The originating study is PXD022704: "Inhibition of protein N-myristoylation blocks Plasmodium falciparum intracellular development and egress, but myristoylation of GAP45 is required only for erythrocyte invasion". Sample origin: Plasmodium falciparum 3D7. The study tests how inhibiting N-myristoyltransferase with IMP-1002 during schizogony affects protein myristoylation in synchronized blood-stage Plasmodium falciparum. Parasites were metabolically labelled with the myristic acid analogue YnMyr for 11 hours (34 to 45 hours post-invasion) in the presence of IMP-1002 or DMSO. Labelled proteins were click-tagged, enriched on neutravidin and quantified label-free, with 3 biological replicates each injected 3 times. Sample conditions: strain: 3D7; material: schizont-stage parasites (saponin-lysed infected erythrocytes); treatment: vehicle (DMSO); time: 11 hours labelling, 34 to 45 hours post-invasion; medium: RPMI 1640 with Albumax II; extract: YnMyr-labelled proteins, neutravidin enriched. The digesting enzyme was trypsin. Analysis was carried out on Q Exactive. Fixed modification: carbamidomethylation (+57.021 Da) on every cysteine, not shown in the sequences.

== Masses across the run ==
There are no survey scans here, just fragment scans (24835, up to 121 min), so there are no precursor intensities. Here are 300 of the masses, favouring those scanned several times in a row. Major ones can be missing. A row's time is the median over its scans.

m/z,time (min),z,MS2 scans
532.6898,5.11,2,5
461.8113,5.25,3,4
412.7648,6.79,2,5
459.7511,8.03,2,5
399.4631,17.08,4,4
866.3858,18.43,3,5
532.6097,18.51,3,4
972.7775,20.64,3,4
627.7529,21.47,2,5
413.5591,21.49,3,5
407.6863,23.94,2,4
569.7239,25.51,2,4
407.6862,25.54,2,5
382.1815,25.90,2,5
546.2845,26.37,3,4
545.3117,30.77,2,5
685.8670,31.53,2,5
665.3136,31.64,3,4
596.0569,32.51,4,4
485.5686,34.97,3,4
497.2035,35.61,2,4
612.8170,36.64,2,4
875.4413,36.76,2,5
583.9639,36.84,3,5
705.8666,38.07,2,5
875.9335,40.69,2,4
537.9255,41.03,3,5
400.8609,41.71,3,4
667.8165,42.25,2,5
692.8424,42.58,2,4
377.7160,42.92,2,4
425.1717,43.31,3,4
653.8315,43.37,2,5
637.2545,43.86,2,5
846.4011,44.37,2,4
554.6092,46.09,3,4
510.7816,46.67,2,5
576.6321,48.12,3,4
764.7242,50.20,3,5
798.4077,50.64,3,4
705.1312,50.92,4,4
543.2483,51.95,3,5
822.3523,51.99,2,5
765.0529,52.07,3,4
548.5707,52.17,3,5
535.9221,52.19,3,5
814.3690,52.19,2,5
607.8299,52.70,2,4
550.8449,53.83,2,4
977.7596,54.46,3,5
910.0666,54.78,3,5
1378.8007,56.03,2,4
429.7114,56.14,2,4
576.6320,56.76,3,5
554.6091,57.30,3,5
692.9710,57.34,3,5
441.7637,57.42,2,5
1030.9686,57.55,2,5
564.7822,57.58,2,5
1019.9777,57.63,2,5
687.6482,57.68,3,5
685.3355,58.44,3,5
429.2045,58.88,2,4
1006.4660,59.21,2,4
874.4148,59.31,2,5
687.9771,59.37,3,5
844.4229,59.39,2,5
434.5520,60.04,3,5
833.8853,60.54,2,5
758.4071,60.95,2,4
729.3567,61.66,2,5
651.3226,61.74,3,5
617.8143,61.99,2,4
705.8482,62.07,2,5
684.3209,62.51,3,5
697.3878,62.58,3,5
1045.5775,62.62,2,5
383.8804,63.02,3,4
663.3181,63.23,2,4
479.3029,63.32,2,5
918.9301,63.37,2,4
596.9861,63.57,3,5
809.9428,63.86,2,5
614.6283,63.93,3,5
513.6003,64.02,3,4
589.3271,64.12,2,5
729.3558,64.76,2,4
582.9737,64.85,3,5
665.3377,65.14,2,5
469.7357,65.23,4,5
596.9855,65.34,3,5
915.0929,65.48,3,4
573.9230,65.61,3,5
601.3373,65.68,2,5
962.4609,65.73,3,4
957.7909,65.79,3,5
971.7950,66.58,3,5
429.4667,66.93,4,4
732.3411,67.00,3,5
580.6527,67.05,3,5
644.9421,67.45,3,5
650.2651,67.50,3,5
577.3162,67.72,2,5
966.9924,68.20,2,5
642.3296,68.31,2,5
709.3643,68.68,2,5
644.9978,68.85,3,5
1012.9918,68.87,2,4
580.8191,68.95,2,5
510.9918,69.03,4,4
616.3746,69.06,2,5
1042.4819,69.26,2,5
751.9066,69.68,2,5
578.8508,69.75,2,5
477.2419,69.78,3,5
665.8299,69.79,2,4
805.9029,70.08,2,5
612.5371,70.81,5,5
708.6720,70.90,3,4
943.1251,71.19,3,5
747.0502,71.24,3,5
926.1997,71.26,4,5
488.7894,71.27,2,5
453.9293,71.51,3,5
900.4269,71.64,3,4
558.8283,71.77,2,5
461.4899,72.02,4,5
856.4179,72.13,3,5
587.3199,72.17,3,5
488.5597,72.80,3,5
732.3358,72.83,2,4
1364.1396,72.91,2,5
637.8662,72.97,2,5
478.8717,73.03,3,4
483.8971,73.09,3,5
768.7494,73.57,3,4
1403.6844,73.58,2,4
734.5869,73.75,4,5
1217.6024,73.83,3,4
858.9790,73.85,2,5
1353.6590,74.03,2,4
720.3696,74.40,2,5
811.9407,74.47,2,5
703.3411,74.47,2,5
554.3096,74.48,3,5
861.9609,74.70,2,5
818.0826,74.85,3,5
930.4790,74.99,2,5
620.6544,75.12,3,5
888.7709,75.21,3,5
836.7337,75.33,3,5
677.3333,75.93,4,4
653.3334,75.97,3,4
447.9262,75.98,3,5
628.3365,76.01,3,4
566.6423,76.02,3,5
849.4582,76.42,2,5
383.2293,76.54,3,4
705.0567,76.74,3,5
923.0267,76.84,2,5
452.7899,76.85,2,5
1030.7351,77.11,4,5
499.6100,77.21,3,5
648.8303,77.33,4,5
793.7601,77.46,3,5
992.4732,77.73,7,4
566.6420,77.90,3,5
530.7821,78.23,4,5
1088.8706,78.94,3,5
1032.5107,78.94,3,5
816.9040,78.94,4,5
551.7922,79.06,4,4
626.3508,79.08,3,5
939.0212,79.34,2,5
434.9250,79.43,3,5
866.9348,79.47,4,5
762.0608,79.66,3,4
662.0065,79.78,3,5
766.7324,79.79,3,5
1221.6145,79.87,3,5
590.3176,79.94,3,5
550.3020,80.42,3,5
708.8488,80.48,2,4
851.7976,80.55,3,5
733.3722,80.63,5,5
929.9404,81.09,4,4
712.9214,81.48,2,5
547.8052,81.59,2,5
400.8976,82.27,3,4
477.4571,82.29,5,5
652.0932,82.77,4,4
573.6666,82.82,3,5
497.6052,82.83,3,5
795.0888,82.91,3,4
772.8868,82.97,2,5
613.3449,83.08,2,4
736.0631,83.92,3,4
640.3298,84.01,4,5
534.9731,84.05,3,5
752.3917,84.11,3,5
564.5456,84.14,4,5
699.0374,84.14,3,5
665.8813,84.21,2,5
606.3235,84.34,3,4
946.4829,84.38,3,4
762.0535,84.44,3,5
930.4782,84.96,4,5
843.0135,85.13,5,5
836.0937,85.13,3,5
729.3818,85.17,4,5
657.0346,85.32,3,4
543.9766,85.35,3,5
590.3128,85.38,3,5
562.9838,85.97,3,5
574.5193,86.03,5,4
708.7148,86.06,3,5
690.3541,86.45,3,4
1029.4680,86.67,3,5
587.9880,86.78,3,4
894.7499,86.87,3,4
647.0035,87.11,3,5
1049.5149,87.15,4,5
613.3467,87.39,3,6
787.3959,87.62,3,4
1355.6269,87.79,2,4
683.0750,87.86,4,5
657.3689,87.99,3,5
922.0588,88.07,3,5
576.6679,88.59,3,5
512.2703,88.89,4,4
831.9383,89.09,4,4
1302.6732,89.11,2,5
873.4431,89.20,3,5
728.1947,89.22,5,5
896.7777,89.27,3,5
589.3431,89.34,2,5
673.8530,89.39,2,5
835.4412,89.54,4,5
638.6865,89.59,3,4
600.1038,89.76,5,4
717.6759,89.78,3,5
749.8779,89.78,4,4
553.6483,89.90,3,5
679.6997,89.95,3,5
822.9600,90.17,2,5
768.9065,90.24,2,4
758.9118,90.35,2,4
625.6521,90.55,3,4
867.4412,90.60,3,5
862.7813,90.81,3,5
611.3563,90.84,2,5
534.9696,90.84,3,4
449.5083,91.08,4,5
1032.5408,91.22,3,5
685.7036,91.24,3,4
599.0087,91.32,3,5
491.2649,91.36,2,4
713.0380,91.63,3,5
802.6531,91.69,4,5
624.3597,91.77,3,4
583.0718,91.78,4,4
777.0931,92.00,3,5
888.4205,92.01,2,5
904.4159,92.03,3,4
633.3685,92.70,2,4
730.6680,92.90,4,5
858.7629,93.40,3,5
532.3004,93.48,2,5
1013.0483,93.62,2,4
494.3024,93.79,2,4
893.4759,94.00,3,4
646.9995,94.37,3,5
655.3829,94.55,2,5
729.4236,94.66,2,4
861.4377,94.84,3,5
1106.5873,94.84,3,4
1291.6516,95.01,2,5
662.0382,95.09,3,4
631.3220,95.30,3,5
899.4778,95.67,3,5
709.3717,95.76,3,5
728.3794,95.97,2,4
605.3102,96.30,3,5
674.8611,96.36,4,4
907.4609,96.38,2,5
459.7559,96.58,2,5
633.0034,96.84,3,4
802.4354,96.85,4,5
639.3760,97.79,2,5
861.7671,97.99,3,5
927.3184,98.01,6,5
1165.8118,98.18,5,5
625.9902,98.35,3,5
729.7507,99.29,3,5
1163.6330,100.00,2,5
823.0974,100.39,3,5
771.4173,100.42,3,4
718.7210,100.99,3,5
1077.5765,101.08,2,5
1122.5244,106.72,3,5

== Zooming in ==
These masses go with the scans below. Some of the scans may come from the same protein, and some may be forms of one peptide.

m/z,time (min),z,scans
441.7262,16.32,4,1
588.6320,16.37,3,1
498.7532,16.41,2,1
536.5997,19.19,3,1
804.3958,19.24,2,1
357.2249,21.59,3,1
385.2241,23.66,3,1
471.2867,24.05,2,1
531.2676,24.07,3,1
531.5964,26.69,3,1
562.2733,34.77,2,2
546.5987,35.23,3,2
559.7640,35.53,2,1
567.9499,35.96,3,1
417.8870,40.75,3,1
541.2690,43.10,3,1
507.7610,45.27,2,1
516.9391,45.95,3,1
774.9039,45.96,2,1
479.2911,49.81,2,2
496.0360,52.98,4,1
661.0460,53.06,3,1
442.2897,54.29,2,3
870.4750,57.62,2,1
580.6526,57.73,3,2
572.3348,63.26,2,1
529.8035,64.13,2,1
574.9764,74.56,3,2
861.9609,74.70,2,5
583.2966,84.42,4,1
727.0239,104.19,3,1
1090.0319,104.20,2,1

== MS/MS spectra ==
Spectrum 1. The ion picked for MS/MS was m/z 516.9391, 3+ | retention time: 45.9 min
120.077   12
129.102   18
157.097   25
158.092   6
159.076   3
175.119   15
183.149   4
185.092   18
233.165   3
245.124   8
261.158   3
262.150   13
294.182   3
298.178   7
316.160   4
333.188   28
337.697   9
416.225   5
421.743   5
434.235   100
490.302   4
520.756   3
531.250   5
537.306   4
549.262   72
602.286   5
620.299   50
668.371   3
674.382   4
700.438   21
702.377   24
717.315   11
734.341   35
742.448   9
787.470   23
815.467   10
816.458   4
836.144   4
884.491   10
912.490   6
Ions assigned: {"434.235": "y4", "549.262": "y5", "620.299": "y6", "734.341": "y7", "333.188": "y3", "157.097": "a2", "702.377": "b6", "787.470": "a7", "185.092": "b2", "175.119": "y1", "262.150": "y2", "717.315": "y7-17", "815.467": "b7", "245.124": "y2-17", "298.178": "b3", "158.092": "y1-17", "912.490": "b8-17", "602.286": "y6-18", "531.250": "y5-18", "416.225": "y4-18", "537.306": "b5-18", "316.160": "y3-17", "674.382": "a6", "159.076": "internal AS", "233.165": "internal FL-28", "261.158": "internal FL"}
Putative peptide: SPLKEFLNADTASR [0.99]
Protein: SWIB/MDM2 domain-containing protein (PF3D7_0518200, C0H4E7)

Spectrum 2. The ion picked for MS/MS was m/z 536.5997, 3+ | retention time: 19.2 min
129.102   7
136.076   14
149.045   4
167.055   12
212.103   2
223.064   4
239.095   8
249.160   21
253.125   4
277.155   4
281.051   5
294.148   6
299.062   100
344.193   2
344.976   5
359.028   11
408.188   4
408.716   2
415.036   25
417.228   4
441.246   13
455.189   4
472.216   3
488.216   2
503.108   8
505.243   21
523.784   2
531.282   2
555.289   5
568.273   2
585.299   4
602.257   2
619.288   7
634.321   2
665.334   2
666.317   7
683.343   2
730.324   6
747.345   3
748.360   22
Ions assigned: {"748.360": "b6", "505.243": "y4", "249.160": "a2", "136.076": "imm. Y", "441.246": "y4-64", "619.288": "y5", "129.102": "y1-18", "666.317": "y11(2+)", "730.324": "y6-17", "294.148": "y2", "555.289": "y5-64", "408.188": "y3", "253.125": "y4(2+)", "277.155": "b2", "747.345": "y6", "472.216": "internal KDNN", "634.321": "b5", "344.193": "y3-64", "602.257": "y5-17", "488.216": "y4-17", "683.343": "y6-64"}
Putative peptide: YIKDNNLQNPNM(ox)K [0.99]
Protein: SWIB/MDM2 domain-containing protein (PF3D7_0518200, C0H4E7)

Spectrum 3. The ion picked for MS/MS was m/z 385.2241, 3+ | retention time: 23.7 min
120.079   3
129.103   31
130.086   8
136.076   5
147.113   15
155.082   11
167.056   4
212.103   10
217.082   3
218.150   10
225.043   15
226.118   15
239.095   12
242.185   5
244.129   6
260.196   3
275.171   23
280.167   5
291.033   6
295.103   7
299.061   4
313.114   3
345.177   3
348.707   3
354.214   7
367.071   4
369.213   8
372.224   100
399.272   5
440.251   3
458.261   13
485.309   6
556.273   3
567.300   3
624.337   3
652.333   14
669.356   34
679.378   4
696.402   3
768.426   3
Ions assigned: {"372.224": "y4", "669.356": "b6", "129.103": "y1-18", "275.171": "y3", "226.118": "internal PGA", "147.113": "y1", "652.333": "b6-17", "458.261": "b4", "155.082": "internal PG", "212.103": "internal PN", "218.150": "y2", "130.086": "y1-17", "354.214": "y4-18", "485.309": "y5", "242.185": "b2", "679.378": "y7-17", "345.177": "internal KTD", "696.402": "y7", "440.251": "b8(2+)", "217.082": "internal TD", "348.707": "y7(2+)"}
Putative peptide: LKTDPNLPGAK [0.99]
Protein: Novel putative transporter 1, putative (PF3D7_0104800, Q8I291)

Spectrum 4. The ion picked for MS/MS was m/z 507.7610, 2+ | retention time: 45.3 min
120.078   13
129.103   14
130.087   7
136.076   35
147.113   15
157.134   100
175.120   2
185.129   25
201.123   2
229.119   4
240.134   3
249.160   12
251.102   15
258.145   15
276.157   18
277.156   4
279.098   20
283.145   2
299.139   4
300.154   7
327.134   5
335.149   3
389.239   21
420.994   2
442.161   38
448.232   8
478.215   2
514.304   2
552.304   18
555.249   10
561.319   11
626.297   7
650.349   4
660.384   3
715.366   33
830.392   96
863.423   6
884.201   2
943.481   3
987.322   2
Ions assigned: {"157.134": "a2", "830.392": "y6", "442.161": "internal DYY", "136.076": "imm. Y", "715.366": "y5", "185.129": "b2", "389.239": "y3", "279.098": "internal DY", "276.157": "y2", "552.304": "y4", "147.113": "y1", "258.145": "y2-18", "251.102": "internal DY-28", "129.103": "y1-18", "249.160": "internal YL-28", "555.249": "internal LDYY", "130.087": "y1-17", "300.154": "b3", "327.134": "internal YY", "229.119": "internal LD", "299.139": "internal YY-28", "277.156": "internal YL", "943.481": "y7", "201.123": "internal LD-28"}
Putative peptide: ALDYYLEK [0.99]
Protein: Novel putative transporter 1, putative (PF3D7_0104800, Q8I291)
Likely co-fragmented peptide: KLGSGAYGEVLLCR [z=3] - y1 175.120, y2 335.149, y3 448.232, y4 561.319, y5 660.384, b9 863.423

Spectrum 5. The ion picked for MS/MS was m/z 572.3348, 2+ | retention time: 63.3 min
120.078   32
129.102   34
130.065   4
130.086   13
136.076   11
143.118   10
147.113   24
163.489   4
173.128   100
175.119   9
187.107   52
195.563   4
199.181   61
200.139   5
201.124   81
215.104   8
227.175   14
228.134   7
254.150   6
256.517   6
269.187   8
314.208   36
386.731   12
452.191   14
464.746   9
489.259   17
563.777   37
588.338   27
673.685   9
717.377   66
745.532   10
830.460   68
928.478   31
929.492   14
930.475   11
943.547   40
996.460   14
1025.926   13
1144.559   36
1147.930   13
Ions assigned: {"173.128": "a2", "201.124": "b2", "830.460": "y7", "717.377": "y6", "199.181": "internal LL-28", "187.107": "internal VD-28", "943.547": "y8", "314.208": "b3", "129.102": "y1-18", "588.338": "y5", "147.113": "y1", "227.175": "internal LL", "130.086": "y1-17", "215.104": "internal VD", "228.134": "internal NL", "200.139": "internal NL-28"}
Putative peptide: SLLLEVDNLK [0.99]
Protein: Uncharacterized protein (PF3D7_0710200, Q8IBY8)

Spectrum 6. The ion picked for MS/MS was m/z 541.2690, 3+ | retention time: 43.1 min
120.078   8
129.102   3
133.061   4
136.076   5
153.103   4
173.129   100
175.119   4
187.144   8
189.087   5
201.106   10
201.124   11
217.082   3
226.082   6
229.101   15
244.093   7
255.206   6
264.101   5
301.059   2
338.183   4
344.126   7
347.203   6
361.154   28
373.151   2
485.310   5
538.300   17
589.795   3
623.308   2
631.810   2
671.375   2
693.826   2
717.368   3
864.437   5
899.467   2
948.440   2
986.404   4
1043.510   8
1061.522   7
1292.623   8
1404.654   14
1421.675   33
Ions assigned: {"173.129": "a2", "1421.675": "y12", "361.154": "y3", "229.101": "internal PM", "1404.654": "y12-17", "201.124": "b2", "201.106": "internal PM-28", "1292.623": "y11", "120.078": "imm. F", "244.093": "internal EN", "344.126": "y3-17", "226.082": "internal EN-18", "264.101": "y2", "485.310": "internal KDKL", "133.061": "y1", "589.795": "y10(2+)", "717.368": "y6"}
Putative peptide: SIENFGEKDKLPMN [0.99]
Protein: Novel putative transporter 1, putative (PF3D7_0104800, Q8I291)

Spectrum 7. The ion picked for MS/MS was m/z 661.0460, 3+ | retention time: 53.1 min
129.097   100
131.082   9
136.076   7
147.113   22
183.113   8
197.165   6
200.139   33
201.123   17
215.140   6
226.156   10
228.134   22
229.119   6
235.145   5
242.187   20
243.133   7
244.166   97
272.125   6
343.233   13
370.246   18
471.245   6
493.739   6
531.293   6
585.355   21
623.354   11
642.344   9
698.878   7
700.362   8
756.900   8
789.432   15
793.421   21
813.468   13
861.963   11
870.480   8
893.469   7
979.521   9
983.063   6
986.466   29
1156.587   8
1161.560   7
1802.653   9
Ions assigned: {"244.166": "y2", "200.139": "internal QV-28", "228.134": "internal QV", "147.113": "y1", "585.355": "y5", "242.187": "b2", "370.246": "b3", "201.123": "internal LD-28", "343.233": "y3", "813.468": "y7", "861.963": "y15-17(2+)", "623.354": "y16(3+)", "226.156": "b4-18(2+)", "642.344": "b11(2+)", "870.480": "y15(2+)", "700.362": "y12(2+)", "756.900": "y13(2+)", "1156.587": "y10", "243.133": "internal LE", "698.878": "b12(2+)", "229.119": "internal LD", "215.140": "internal LE-28", "471.245": "internal DILE"}
Putative peptide: LKQVLDKDEVDILEVPK [0.99]
Protein: SWIB/MDM2 domain-containing protein (PF3D7_0518200, C0H4E7)

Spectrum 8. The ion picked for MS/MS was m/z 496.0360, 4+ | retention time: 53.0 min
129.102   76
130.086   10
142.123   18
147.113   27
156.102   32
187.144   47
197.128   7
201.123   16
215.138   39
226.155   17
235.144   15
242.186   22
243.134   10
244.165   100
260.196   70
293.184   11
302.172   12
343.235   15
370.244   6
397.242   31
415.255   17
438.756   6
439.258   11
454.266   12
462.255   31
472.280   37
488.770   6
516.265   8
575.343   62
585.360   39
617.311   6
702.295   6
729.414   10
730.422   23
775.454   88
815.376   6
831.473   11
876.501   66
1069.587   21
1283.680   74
Same neutral mass as scan 7, in a different charge state and at about the same time. Recurring here: that scan's b2, b3, y1, y2, y3 and y5.
Ions assigned: {"244.165": "y2", "129.102": "y1-18", "1283.680": "b11", "585.360": "y5", "472.280": "y4", "147.113": "y1", "242.186": "b2", "1069.587": "b9", "226.155": "b4-18(2+)", "343.235": "y3", "454.266": "y4-18", "293.184": "y5(2+)", "130.086": "y1-17", "370.244": "b3"}
Putative peptide: LKQVLDKDEVDILEVPK [0.99]
Protein: SWIB/MDM2 domain-containing protein (PF3D7_0518200, C0H4E7)

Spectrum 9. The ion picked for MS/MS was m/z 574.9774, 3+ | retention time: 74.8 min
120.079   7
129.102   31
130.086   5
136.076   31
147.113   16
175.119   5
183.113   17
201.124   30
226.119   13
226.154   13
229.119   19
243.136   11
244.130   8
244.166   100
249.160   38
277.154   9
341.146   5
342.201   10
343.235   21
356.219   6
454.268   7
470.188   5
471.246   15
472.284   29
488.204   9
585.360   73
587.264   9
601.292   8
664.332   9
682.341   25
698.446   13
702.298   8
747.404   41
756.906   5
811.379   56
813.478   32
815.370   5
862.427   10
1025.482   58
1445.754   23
Against scan 8, the neutral mass is about 258.20 Da lighter. Shared peaks include scan 8's y1, y2, y3, y4 and y5. Shifted by that mass: that scan's b9 to 811.379 (b7 here), b11 to 1025.482 (b9 here).
Ions assigned: {"244.166": "y2", "585.360": "y5", "1025.482": "b9", "811.379": "b7", "813.478": "y7", "129.102": "y1-18", "201.124": "internal LD-28", "472.284": "y4", "682.341": "b6", "343.235": "y3", "229.119": "internal LD", "183.113": "a2", "147.113": "y1", "471.246": "internal DILE", "226.154": "y2-18", "698.446": "y6", "243.136": "internal LE", "342.201": "internal DIL", "664.332": "b6-18", "244.130": "internal DK", "454.268": "y4-18", "356.219": "internal ILE", "130.086": "y1-17", "756.906": "y13(2+)"}
Putative peptide: (pyro)-QVLDKDEVDILEVPK [0.99]
Protein: SWIB/MDM2 domain-containing protein (PF3D7_0518200, C0H4E7)

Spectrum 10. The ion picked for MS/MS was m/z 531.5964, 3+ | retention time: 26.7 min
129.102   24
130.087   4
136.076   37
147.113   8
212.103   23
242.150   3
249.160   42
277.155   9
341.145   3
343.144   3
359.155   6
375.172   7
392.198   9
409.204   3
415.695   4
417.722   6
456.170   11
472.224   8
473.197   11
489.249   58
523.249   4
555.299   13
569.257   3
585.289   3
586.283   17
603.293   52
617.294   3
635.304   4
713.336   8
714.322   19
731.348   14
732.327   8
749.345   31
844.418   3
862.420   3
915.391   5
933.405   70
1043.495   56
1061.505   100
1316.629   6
Ions assigned: {"489.249": "y4", "603.293": "y5", "249.160": "a2", "136.076": "imm. Y", "749.345": "b6", "129.102": "y1-18", "212.103": "internal NP", "714.322": "y6-17", "731.348": "y6", "473.197": "internal KDN(deam)N", "277.155": "b2", "392.198": "y3", "732.327": "b6-17", "147.113": "y1", "472.224": "y4-17", "375.172": "b6(2+)", "359.155": "internal KDN(deam)", "1316.629": "y11", "130.087": "y1-17", "635.304": "b5", "862.420": "b7", "343.144": "internal PNM", "242.150": "internal LQ", "617.294": "b5-18"}
Putative peptide: YIKDN(deam)NLQNPNMK [0.85]; alternatively YIKDNN(deam)LQNPNMK [0.10]
Protein: SWIB/MDM2 domain-containing protein (PF3D7_0518200, C0H4E7)

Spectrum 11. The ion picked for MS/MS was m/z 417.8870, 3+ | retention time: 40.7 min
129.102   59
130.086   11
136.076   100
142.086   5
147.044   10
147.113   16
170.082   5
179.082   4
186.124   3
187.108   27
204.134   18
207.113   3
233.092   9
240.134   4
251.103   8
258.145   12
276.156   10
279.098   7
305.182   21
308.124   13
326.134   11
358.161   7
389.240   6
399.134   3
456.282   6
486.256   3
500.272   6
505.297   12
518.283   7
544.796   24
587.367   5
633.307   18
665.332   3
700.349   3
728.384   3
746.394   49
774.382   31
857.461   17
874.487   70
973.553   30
Ions assigned: {"136.076": "imm. Y", "874.487": "y7", "129.102": "y1-18", "746.394": "y6", "973.553": "y8", "544.796": "y9(2+)", "633.307": "y5", "857.461": "y7-17", "147.113": "y1", "258.145": "y2-18", "130.086": "y1-17", "276.156": "y2", "251.103": "a2", "518.283": "y4", "358.161": "internal LDE", "279.098": "b2", "389.240": "y3", "500.272": "y4-18", "456.282": "internal DVKL", "728.384": "y6-18", "486.256": "internal KLDE"}
Putative peptide: YDVKLDEIEK [0.99]
Protein: 40S ribosomal protein S15A, putative (PF3D7_0316800, O77395)

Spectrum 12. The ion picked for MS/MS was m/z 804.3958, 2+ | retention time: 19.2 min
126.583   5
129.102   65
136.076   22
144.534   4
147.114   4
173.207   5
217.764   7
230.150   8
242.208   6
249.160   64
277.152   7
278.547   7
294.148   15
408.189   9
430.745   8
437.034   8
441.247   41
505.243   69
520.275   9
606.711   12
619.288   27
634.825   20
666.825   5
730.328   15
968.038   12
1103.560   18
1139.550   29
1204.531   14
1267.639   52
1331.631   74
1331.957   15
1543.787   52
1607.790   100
Same neutral mass as scan 2, at another charge and at about the same time. The peaks in common include scan 2's b2, y2, y3, y4 and y5.
Ions assigned: {"1607.790": "p", "1331.631": "y11", "505.243": "y4", "129.102": "y1-18", "249.160": "a2", "1267.639": "y11-64", "441.247": "y4-64", "619.288": "y5", "136.076": "imm. Y", "1103.560": "b9", "294.148": "y2", "730.328": "y6-17", "408.189": "y3", "520.275": "b4", "230.150": "y2-64", "277.152": "b2", "147.114": "y1"}
Putative peptide: YIKDNNLQNPNM(ox)K [0.99]
Protein: SWIB/MDM2 domain-containing protein (PF3D7_0518200, C0H4E7)

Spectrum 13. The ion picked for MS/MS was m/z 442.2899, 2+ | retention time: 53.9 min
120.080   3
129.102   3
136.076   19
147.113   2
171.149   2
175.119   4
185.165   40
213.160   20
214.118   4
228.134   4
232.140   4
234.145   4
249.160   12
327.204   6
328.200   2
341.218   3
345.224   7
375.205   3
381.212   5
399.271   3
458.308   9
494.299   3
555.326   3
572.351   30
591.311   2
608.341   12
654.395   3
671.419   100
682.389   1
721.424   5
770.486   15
Ions assigned: {"671.419": "y6", "185.165": "a2", "572.351": "y5", "213.160": "b2", "770.486": "y7", "458.308": "y4", "345.224": "y3", "327.204": "internal VNL", "228.134": "internal NL", "214.118": "internal VN", "232.140": "y2", "175.119": "y1", "555.326": "y5-17", "341.218": "internal NLL", "654.395": "y6-17", "328.200": "y3-17"}
Putative peptide: IVVNLLGR [0.99]
Protein: 40S ribosomal protein S15A, putative (PF3D7_0316800, O77395)

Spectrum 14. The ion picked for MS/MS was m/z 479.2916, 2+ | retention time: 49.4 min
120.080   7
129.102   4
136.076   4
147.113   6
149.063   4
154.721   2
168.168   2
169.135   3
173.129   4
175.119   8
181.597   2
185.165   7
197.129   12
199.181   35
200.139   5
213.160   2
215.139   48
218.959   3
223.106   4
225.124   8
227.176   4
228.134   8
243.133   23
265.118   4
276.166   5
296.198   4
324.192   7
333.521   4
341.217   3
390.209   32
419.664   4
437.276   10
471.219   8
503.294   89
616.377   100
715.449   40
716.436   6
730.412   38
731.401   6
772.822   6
Ions assigned: {"616.377": "y5", "503.294": "y4", "215.139": "a2", "715.449": "y6", "199.181": "internal LL-28", "390.209": "y3", "243.133": "b2", "437.276": "b4-18", "228.134": "internal LN", "175.119": "y1", "225.124": "b2-18", "185.165": "internal LV-28", "324.192": "b3-18", "200.139": "internal LN-28", "276.166": "y2", "227.176": "internal LL", "341.217": "internal LLN", "213.160": "internal LV"}
Putative peptide: ELVLLNTR [0.99]
Protein: SANT domain-containing protein (PF3D7_1225200, Q8I5G5)

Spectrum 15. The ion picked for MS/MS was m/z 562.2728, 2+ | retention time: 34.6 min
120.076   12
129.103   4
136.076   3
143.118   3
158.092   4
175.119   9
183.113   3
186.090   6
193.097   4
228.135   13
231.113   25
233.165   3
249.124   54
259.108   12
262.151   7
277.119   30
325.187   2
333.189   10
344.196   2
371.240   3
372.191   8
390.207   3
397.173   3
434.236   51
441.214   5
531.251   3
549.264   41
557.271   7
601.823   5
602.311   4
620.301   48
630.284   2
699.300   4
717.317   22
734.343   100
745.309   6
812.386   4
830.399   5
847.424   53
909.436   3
Relative to scan 1, this peptide measures about 425.26 Da lighter. The peaks in common include that scan's y1, y2, y3, y4, y5, y6 and y7. Moved by the same mass: that scan's b6 to 277.119 (b2 here), b7 to 390.207 (b3 here).
Ions assigned: {"734.343": "y7", "249.124": "a2", "847.424": "y8", "434.236": "y4", "620.301": "y6", "549.264": "y5", "277.119": "b2", "717.317": "y7-17", "228.135": "internal LN", "259.108": "b2-18", "333.189": "y3", "175.119": "y1", "372.191": "b3-18", "557.271": "b5-18", "262.151": "y2", "830.399": "y8-17", "158.092": "y1-17", "390.207": "b3", "531.251": "y5-18"}
Putative peptide: EFLNADTASR [0.99]
Protein: SWIB/MDM2 domain-containing protein (PF3D7_0518200, C0H4E7)

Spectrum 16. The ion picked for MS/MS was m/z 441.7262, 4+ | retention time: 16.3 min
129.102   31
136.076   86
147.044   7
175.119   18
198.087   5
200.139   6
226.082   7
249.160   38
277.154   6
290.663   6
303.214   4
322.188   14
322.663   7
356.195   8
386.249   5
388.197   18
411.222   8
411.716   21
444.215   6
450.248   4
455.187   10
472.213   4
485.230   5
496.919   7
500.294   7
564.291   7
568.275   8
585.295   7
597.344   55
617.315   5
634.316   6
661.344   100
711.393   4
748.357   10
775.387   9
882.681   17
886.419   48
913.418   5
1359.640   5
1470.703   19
Compared with scan 2, the neutral mass is about 156.10 Da heavier. The peaks in common include scan 2's b2, b5 and b6. Moved by the same mass: that scan's y2 to 450.248 (y3 here), y3 to 564.291 (y4 here), y4 to 661.344 (y5 here), y5 to 775.387 (y6 here).
Ions assigned: {"661.344": "y5", "136.076": "imm. Y", "597.344": "y5-64", "886.419": "y7-17", "249.160": "a2", "1470.703": "y12-17", "388.197": "y6(2+)", "175.119": "y1", "748.357": "b6", "775.387": "y6", "356.195": "y6-64(2+)", "322.663": "y5-17(2+)", "564.291": "y4", "500.294": "y4-64", "277.154": "b2", "634.316": "b5", "1359.640": "y11", "386.249": "y3-64", "450.248": "y3", "303.214": "y2", "472.213": "internal KDNN"}
Putative peptide: YIKDNNLQNPNM(ox)KR [0.99]
Protein: SWIB/MDM2 domain-containing protein (PF3D7_0518200, C0H4E7)

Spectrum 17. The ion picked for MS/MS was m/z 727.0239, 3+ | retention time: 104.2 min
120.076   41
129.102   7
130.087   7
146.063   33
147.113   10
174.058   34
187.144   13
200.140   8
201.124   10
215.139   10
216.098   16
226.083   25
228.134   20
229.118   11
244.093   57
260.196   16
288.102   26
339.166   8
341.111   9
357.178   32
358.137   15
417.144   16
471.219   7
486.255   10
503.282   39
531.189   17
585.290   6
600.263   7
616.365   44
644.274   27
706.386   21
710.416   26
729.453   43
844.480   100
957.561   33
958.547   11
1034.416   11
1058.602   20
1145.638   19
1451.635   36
Ions assigned: {"844.480": "y7", "244.093": "internal NE", "616.365": "y5", "729.453": "y6", "503.282": "y4", "174.058": "b1", "146.063": "a1", "957.561": "y8", "357.178": "internal ENL", "644.274": "b5", "288.102": "b2", "226.083": "internal NE-18", "1058.602": "y9", "228.134": "internal NL", "1145.638": "y10", "531.189": "b4", "260.196": "y2", "216.098": "internal NE-28", "417.144": "b3", "358.137": "internal NEN", "187.144": "internal TI-28", "229.118": "internal ID", "1034.416": "b8", "147.113": "y1", "486.255": "y4-17", "215.139": "internal TI", "201.124": "internal ID-28", "339.166": "internal ENL-18", "200.140": "internal NL-28", "129.102": "y1-18", "471.219": "internal NENL", "130.087": "y1-17"}
Putative peptide: (ac)-MNENLENFSTIDLLNELK [0.99]
Protein: Adenylate kinase 1 (AK1, Q8IJV6)

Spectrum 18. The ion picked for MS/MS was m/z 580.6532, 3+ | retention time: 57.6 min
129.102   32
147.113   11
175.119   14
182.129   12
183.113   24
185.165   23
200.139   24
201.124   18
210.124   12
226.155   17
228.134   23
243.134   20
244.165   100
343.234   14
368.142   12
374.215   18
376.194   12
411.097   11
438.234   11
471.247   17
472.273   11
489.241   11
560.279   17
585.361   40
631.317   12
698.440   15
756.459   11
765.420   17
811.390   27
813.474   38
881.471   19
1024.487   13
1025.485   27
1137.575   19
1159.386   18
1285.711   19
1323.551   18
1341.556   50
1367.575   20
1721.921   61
Against scan 9, the neutral mass is about 17.03 Da heavier. Recurring here: that scan's y1, y2, y3, y4, y5, y6 and y7.
Ions assigned: {"244.165": "y2", "585.361": "y5", "813.474": "y7", "129.102": "y1-18", "1025.485": "b9-17", "811.390": "b7-17", "200.139": "a2", "228.134": "b2", "243.134": "internal LE", "1137.575": "b10-18", "226.155": "y2-18", "471.247": "internal DILE", "698.440": "y6", "343.234": "y3", "1024.487": "b9-18", "210.124": "b2-18", "147.113": "y1", "472.273": "y4", "438.234": "b4-18"}
Putative peptide: QVLDKDEVDILEVPK [0.99]
Protein: SWIB/MDM2 domain-containing protein (PF3D7_0518200, C0H4E7)

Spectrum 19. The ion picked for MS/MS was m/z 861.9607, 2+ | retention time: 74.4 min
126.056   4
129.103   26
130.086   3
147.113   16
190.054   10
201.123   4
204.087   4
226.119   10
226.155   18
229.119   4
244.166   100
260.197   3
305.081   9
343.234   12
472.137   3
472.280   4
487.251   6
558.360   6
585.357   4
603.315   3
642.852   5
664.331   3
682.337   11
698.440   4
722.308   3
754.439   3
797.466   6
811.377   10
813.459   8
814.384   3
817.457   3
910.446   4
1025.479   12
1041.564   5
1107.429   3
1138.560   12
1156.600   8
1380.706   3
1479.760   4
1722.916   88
Same neutral mass as scan 9, at another charge and at about the same time. The peaks in common include that scan's b9, y1, y2, y3, y4, y5, y6 and y7.
Ions assigned: {"244.166": "y2", "1722.916": "p", "129.103": "y1-18", "226.155": "y2-18", "147.113": "y1", "343.234": "y3", "1138.560": "b10", "1025.479": "b9", "682.337": "b6", "811.377": "b7", "813.459": "y7", "1156.600": "y10", "642.852": "y11(2+)", "1041.564": "y9", "229.119": "internal LD", "698.440": "y6", "201.123": "internal LD-28", "472.280": "y4", "585.357": "y5", "910.446": "b8", "1479.760": "b13", "664.331": "b6-18", "1380.706": "b12", "130.086": "y1-17"}
Putative peptide: (pyro)-QVLDKDEVDILEVPK [0.99]
Protein: SWIB/MDM2 domain-containing protein (PF3D7_0518200, C0H4E7)

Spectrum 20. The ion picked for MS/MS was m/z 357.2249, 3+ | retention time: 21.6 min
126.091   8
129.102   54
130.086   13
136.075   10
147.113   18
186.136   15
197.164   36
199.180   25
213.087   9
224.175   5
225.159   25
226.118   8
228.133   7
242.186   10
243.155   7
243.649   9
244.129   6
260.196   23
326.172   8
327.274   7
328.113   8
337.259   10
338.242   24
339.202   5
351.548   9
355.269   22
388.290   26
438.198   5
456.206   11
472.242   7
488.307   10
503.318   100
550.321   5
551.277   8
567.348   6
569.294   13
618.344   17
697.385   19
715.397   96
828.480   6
Ions assigned: {"503.318": "y4", "715.397": "y6", "129.102": "y1-18", "388.290": "y3", "225.159": "b2-17", "338.242": "b3-17", "260.196": "y2", "355.269": "b3", "697.385": "y6-18", "147.113": "y1", "618.344": "y5", "186.136": "y3-17(2+)", "569.294": "internal PDDKL", "130.086": "y1-17", "456.206": "internal PDDK", "242.186": "b2", "337.259": "b3-18", "351.548": "p-17(3+)", "213.087": "internal PD", "243.649": "y4-17(2+)", "328.113": "internal PDD", "326.172": "internal IPD", "327.274": "a3", "472.242": "internal DDKL", "243.155": "y4-18(2+)", "244.129": "internal DK", "567.348": "b5", "828.480": "y7", "550.321": "b5-17", "224.175": "b2-18"}
Putative peptide: KIIPDDKLK [0.99]
Protein: SWIB/MDM2 domain-containing protein (PF3D7_0518200, C0H4E7)

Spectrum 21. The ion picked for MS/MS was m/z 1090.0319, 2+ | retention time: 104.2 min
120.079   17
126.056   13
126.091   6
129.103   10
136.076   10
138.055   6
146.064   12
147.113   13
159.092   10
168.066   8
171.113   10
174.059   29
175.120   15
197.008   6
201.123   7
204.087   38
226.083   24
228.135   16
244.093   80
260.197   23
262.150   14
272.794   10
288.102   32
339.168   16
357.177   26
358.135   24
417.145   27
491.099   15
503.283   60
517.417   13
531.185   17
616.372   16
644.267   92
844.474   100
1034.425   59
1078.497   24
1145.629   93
The same neutral mass as scan 17, at another charge and at about the same time. Recurring here: scan 17's b5, b8, y1, y2, y4, y5, y7 and y10.
Ions assigned: {"844.474": "y7", "1145.629": "y10", "644.267": "b5", "244.093": "internal NE", "503.283": "y4", "1034.425": "b8", "288.102": "b2", "174.059": "b1", "417.145": "b3", "357.177": "internal ENL", "358.135": "internal NEN", "226.083": "internal NE-18", "260.197": "y2", "531.185": "b4", "120.079": "imm. F", "228.135": "internal NL", "339.168": "internal ENL-18", "616.372": "y5", "147.113": "y1", "146.064": "a1", "129.103": "y1-18"}
Putative peptide: (ac)-MNENLENFSTIDLLNELK [0.99]
Protein: Adenylate kinase 1 (AK1, Q8IJV6)

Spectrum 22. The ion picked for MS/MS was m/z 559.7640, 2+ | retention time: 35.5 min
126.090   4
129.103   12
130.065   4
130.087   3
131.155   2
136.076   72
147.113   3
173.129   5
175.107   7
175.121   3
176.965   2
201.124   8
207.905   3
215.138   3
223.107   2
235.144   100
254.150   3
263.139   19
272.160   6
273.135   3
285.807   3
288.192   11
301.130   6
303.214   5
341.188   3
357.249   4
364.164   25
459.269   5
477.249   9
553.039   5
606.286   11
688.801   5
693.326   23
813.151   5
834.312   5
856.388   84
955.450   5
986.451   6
Ions assigned: {"235.144": "a2", "856.388": "y7", "136.076": "imm. Y", "364.164": "y3", "693.326": "y6", "263.139": "b2", "129.103": "y1-18", "606.286": "y5", "477.249": "y4", "955.450": "y8", "130.087": "y1-17", "147.113": "y1"}
Putative peptide: YVYSEICGK [0.99]
Protein: Acyl-CoA synthetase (PF3D7_1372400, C0H5N0)

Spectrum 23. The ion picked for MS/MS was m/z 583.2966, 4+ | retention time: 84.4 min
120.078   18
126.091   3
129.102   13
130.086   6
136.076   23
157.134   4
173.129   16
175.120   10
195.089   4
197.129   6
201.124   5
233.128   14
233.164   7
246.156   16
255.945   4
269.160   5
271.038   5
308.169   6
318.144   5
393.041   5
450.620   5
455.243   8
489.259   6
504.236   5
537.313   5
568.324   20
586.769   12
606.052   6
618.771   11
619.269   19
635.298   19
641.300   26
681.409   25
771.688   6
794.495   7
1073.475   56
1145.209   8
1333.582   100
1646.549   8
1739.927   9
Ions assigned: {"1333.582": "y11", "1073.475": "y9", "641.300": "y5", "681.409": "b6", "136.076": "imm. Y", "568.324": "b5", "619.269": "y10(2+) isotope", "120.078": "imm. F", "246.156": "y2", "586.769": "y10-64(2+)", "618.771": "y10(2+)", "175.120": "y1", "455.243": "b4", "794.495": "b7", "233.164": "a2", "308.169": "internal GHL", "504.236": "y4", "318.144": "internal PYG", "195.089": "internal GH"}
Putative peptide: LFGHLILTTPYGIM(ox)DHEEAR selected as M+1 [0.99]
Protein: 40S ribosomal protein S15A, putative (PF3D7_0316800, O77395)

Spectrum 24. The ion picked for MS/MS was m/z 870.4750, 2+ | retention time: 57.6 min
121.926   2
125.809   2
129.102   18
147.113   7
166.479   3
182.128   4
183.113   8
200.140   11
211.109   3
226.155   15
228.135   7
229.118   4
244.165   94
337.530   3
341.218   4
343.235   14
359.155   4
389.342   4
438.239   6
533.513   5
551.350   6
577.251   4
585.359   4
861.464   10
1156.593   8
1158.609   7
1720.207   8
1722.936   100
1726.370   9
Same neutral mass as scan 18, in a different charge state and at about the same time. Recurring here: scan 18's b2, y1, y2, y3 and y5.
Ions assigned: {"244.165": "y2", "129.102": "y1-18", "226.155": "y2-18", "343.235": "y3", "200.140": "a2", "861.464": "p-18(2+)", "228.135": "b2", "147.113": "y1", "438.239": "b4-18", "585.359": "y5", "341.218": "b3", "359.155": "internal DKD", "229.118": "internal LD", "211.109": "b2-17"}
Putative peptide: QVLDKDEVDILEVPK [0.99]
Protein: SWIB/MDM2 domain-containing protein (PF3D7_0518200, C0H4E7)

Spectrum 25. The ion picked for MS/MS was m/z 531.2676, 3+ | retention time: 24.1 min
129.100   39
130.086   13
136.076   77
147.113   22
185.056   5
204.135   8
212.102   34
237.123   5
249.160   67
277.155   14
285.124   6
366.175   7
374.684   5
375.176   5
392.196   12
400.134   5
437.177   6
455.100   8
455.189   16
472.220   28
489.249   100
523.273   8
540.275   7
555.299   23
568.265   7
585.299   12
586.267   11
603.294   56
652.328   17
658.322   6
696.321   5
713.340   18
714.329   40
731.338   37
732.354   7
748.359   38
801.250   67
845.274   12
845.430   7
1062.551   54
Compared with scan 10, this peptide measures about 0.99 Da lighter. The peaks in common include scan 10's b2, y1, y3, y4, y5 and y6. Moved by the same mass, divided by the ion's charge: that scan's b6 to 748.359, b6(2+) to 374.684.
Ions assigned: {"489.249": "y4", "136.076": "imm. Y", "249.160": "a2", "603.294": "y5", "714.329": "y6-17", "748.359": "b6", "731.338": "y6", "212.102": "internal NP", "472.220": "y4-17", "147.113": "y1", "277.155": "b2", "130.086": "y1-17", "392.196": "y3", "586.267": "y5-17", "366.175": "y6(2+)", "658.322": "y11(2+)", "374.684": "b6(2+)", "375.176": "y3-17"}
Putative peptide: YIKDNNLQNPNMK [0.99]
Protein: SWIB/MDM2 domain-containing protein (PF3D7_0518200, C0H4E7)

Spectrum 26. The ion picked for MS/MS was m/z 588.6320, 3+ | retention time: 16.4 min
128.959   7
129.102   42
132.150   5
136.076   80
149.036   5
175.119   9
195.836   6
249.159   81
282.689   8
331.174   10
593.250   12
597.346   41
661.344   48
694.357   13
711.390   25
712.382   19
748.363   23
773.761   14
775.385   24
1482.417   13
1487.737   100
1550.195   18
The same neutral mass as scan 16, in a different charge state and at about the same time. Shared peaks include scan 16's b6, y1, y5 and y6.
Ions assigned: {"1487.737": "y12", "249.159": "a2", "136.076": "imm. Y", "661.344": "y5", "597.346": "y5-64", "711.390": "y6-64", "775.385": "y6", "748.363": "b6", "331.174": "y5(2+)", "175.119": "y1"}
Putative peptide: YIKDNNLQNPNM(ox)KR [0.90]
Protein: SWIB/MDM2 domain-containing protein (PF3D7_0518200, C0H4E7)

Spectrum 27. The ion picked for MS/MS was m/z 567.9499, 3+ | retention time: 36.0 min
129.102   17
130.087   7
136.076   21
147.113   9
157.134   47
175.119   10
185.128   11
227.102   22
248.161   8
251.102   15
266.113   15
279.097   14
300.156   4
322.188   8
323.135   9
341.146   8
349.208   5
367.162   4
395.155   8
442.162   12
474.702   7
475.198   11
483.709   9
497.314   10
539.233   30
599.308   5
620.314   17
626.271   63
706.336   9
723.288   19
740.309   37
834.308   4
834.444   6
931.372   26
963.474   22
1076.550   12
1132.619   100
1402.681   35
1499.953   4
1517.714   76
Relative to scan 4, this peptide measures about 687.32 Da heavier. Recurring here: that scan's b2, b3 and y1. Shifted by that mass: scan 4's y2 to 963.474 (y8 here), y3 to 1076.550 (y9 here), y5 to 1402.681 (y11 here), y6 to 1517.714 (y12 here).
Ions assigned: {"1517.714": "y12", "157.134": "a2", "1402.681": "y11", "963.474": "y8", "136.076": "imm. Y", "620.314": "y10(2+)", "129.102": "y1-18", "251.102": "internal DY-28", "279.097": "internal DY", "442.162": "internal DYY", "1076.550": "y9", "185.128": "b2", "147.113": "y1", "706.336": "y6", "248.161": "y2", "130.087": "y1-17", "349.208": "y3", "300.156": "b3"}
Putative peptide: ALDYYLEKNNETTK [0.99]
Protein: Novel putative transporter 1, putative (PF3D7_0104800, Q8I291)

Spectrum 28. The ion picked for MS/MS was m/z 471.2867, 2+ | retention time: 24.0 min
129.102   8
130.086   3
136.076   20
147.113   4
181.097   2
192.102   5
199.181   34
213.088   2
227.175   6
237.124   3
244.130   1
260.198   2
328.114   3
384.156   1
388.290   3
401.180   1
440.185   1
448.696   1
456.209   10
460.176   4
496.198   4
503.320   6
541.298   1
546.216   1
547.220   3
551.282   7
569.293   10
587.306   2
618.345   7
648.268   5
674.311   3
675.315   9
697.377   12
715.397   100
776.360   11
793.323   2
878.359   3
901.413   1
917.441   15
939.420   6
Against scan 20, the neutral mass is about 128.09 Da lighter. Recurring here: scan 20's y1, y2, y3, y4, y5 and y6. Moved by the same mass: that scan's b3 to 227.175 (b2 here).
Ions assigned: {"715.397": "y6", "199.181": "a2", "456.209": "internal PDDK", "569.293": "internal PDDKL", "129.102": "y1-18", "618.345": "y5", "227.175": "b2", "503.320": "y4", "147.113": "y1", "328.114": "internal PDD", "388.290": "y3", "130.086": "y1-17", "213.088": "internal PD", "260.198": "y2", "244.130": "internal DK"}
Putative peptide: IIPDDKLK [0.98]
Protein: SWIB/MDM2 domain-containing protein (PF3D7_0518200, C0H4E7)

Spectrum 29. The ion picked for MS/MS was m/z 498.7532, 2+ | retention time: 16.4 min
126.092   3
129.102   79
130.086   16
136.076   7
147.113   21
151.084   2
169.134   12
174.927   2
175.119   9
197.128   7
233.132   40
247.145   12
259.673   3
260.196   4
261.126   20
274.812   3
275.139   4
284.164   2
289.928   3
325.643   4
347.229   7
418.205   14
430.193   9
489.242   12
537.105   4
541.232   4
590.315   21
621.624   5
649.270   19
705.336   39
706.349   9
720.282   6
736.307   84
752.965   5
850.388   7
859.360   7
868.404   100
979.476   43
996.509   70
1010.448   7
Ions assigned: {"868.404": "y7", "129.102": "y1-18", "705.336": "y6", "147.113": "y1", "590.315": "y5", "130.086": "y1-17", "136.076": "imm. Y", "347.229": "y3", "850.388": "b7", "720.282": "b6-17", "260.196": "y2", "325.643": "b5(2+)", "275.139": "b2-17"}
Putative peptide: KYDENSLK [0.99]
Protein: ER membrane protein complex subunit 6 (PF3D7_1214400, Q8I5R2)

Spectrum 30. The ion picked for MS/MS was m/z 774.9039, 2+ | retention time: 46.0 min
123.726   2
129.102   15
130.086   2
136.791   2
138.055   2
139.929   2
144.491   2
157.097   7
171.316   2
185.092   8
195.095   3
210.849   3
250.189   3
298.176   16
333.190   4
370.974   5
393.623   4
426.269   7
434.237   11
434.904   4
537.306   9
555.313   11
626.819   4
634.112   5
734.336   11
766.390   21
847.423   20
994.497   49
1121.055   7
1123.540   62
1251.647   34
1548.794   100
The same neutral mass as scan 1, at another charge and at about the same time. Recurring here: that scan's b2, b3, y3, y4 and y7.
Ions assigned: {"1548.794": "p", "1123.540": "y10", "994.497": "y9", "1251.647": "y11", "766.390": "p-17(2+)", "847.423": "y8", "298.176": "b3", "555.313": "b5", "734.336": "y7", "434.237": "y4", "537.306": "b5-18", "185.092": "b2", "157.097": "a2", "426.269": "b4", "333.190": "y3"}
Putative peptide: SPLKEFLNADTASR [0.99]
Protein: SWIB/MDM2 domain-containing protein (PF3D7_0518200, C0H4E7)

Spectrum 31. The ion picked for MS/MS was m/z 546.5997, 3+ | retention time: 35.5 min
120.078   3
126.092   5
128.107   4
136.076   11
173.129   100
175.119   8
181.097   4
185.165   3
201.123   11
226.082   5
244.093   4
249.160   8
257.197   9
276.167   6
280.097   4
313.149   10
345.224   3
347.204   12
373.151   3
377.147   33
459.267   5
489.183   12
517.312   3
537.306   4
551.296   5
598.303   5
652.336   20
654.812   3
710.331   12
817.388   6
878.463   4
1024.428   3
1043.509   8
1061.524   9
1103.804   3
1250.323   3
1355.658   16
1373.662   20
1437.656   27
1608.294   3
Relative to scan 6, the neutral mass is about 15.99 Da heavier. Recurring here: that scan's b2. Moved by the same mass: scan 6's y2 to 280.097, y3 to 377.147, y12 to 1437.656.
Ions assigned: {"173.129": "a2", "377.147": "y3", "1437.656": "y12", "1373.662": "y12-64", "710.331": "y12-18(2+)", "201.123": "b2", "313.149": "y3-64", "226.082": "internal EN-18", "244.093": "internal EN", "280.097": "y2", "120.078": "imm. F", "654.812": "y11(2+)"}
Putative peptide: SIENFGEKDKLPM(ox)N [0.90]
Protein: Novel putative transporter 1, putative (PF3D7_0104800, Q8I291)

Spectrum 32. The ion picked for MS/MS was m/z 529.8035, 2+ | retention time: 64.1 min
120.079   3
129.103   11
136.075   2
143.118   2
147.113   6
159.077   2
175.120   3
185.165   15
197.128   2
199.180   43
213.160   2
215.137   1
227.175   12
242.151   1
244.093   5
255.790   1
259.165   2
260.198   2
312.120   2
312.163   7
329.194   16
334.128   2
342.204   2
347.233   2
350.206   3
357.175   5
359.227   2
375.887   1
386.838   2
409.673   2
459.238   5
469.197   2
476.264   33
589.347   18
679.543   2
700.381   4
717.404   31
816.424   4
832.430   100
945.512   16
Ions assigned: {"832.430": "y7", "199.180": "a2", "476.264": "y4", "717.404": "y6", "589.347": "y5", "329.194": "y3", "945.512": "y8", "227.175": "b2", "312.163": "y3-17", "459.238": "y4-17", "357.175": "internal LDQ", "244.093": "internal DQ", "700.381": "y6-17", "175.120": "y1", "120.079": "imm. F", "342.204": "b3", "242.151": "internal QI"}
Putative peptide: LLDQIFGPR [0.99]
Protein: Uncharacterized protein (PF3D7_0703300, Q8IC37)

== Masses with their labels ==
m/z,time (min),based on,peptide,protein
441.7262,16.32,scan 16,YIKDNNLQNPNM(ox)KR,SWIB/MDM2 domain-containing protein (C0H4E7)
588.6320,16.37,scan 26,YIKDNNLQNPNM(ox)KR,SWIB/MDM2 domain-containing protein (C0H4E7)
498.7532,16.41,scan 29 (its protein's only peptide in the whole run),KYDENSLK,ER membrane protein complex subunit 6 (Q8I5R2) (rests on one peptide)
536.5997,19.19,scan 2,YIKDNNLQNPNM(ox)K,SWIB/MDM2 domain-containing protein (C0H4E7)
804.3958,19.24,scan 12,YIKDNNLQNPNM(ox)K,SWIB/MDM2 domain-containing protein (C0H4E7)
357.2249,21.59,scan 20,KIIPDDKLK,SWIB/MDM2 domain-containing protein (C0H4E7)
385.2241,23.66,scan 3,LKTDPNLPGAK,"Novel putative transporter 1, putative (Q8I291)"
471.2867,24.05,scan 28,IIPDDKLK,SWIB/MDM2 domain-containing protein (C0H4E7)
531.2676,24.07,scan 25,YIKDNNLQNPNMK,SWIB/MDM2 domain-containing protein (C0H4E7)
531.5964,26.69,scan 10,YIKDN(deam)NLQNPNMK (site uncertain),SWIB/MDM2 domain-containing protein (C0H4E7)
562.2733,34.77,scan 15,EFLNADTASR,SWIB/MDM2 domain-containing protein (C0H4E7)
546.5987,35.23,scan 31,SIENFGEKDKLPM(ox)N,"Novel putative transporter 1, putative (Q8I291)"
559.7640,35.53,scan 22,YVYSEICGK,Acyl-CoA synthetase (C0H5N0)
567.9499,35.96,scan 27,ALDYYLEKNNETTK,"Novel putative transporter 1, putative (Q8I291)"
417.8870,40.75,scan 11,YDVKLDEIEK,"40S ribosomal protein S15A, putative (O77395)"
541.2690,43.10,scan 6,SIENFGEKDKLPMN,"Novel putative transporter 1, putative (Q8I291)"
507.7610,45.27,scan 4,ALDYYLEK,"Novel putative transporter 1, putative (Q8I291)"
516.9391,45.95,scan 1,SPLKEFLNADTASR,SWIB/MDM2 domain-containing protein (C0H4E7)
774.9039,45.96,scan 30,SPLKEFLNADTASR,SWIB/MDM2 domain-containing protein (C0H4E7)
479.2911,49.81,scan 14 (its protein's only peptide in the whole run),ELVLLNTR,SANT domain-containing protein (Q8I5G5) (rests on one peptide)
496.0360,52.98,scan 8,LKQVLDKDEVDILEVPK,SWIB/MDM2 domain-containing protein (C0H4E7)
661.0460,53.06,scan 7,LKQVLDKDEVDILEVPK,SWIB/MDM2 domain-containing protein (C0H4E7)
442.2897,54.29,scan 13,IVVNLLGR,"40S ribosomal protein S15A, putative (O77395)"
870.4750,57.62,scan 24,QVLDKDEVDILEVPK,SWIB/MDM2 domain-containing protein (C0H4E7)
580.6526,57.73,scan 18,QVLDKDEVDILEVPK,SWIB/MDM2 domain-containing protein (C0H4E7)
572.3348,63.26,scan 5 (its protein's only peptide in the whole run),SLLLEVDNLK,Uncharacterized protein (Q8IBY8) (rests on one peptide)
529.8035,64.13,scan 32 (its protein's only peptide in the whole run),LLDQIFGPR,Uncharacterized protein (Q8IC37) (rests on one peptide)
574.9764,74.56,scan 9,(pyro)-QVLDKDEVDILEVPK,SWIB/MDM2 domain-containing protein (C0H4E7)
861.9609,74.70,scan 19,(pyro)-QVLDKDEVDILEVPK,SWIB/MDM2 domain-containing protein (C0H4E7)
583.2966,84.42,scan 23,LFGHLILTTPYGIM(ox)DHEEAR selected as M+1,"40S ribosomal protein S15A, putative (O77395)"
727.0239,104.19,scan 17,(ac)-MNENLENFSTIDLLNELK,AK1
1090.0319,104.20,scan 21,(ac)-MNENLENFSTIDLLNELK,AK1

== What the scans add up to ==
- Scans 1, 2, 7, 8, 9, 10, 12, 15, 16, 18, 19, 20, 24, 25, 26, 28 and 30: 8 peptides of SWIB/MDM2 domain-containing protein (PF3D7_0518200, C0H4E7). These scans cover residues 59-72 and 82-119 of its 131 residues.
- Scans 3, 4, 6, 27 and 31: 4 peptides of Novel putative transporter 1, putative (PF3D7_0104800, Q8I291). These scans cover residues 18-28, 238-251 and 564-577 of its 577 residues.
- Scans 11, 13 and 23: 3 peptides of 40S ribosomal protein S15A, putative (PF3D7_0316800, O77395). These scans cover residues 61-68, 79-88 and 98-117 of its 130 residues.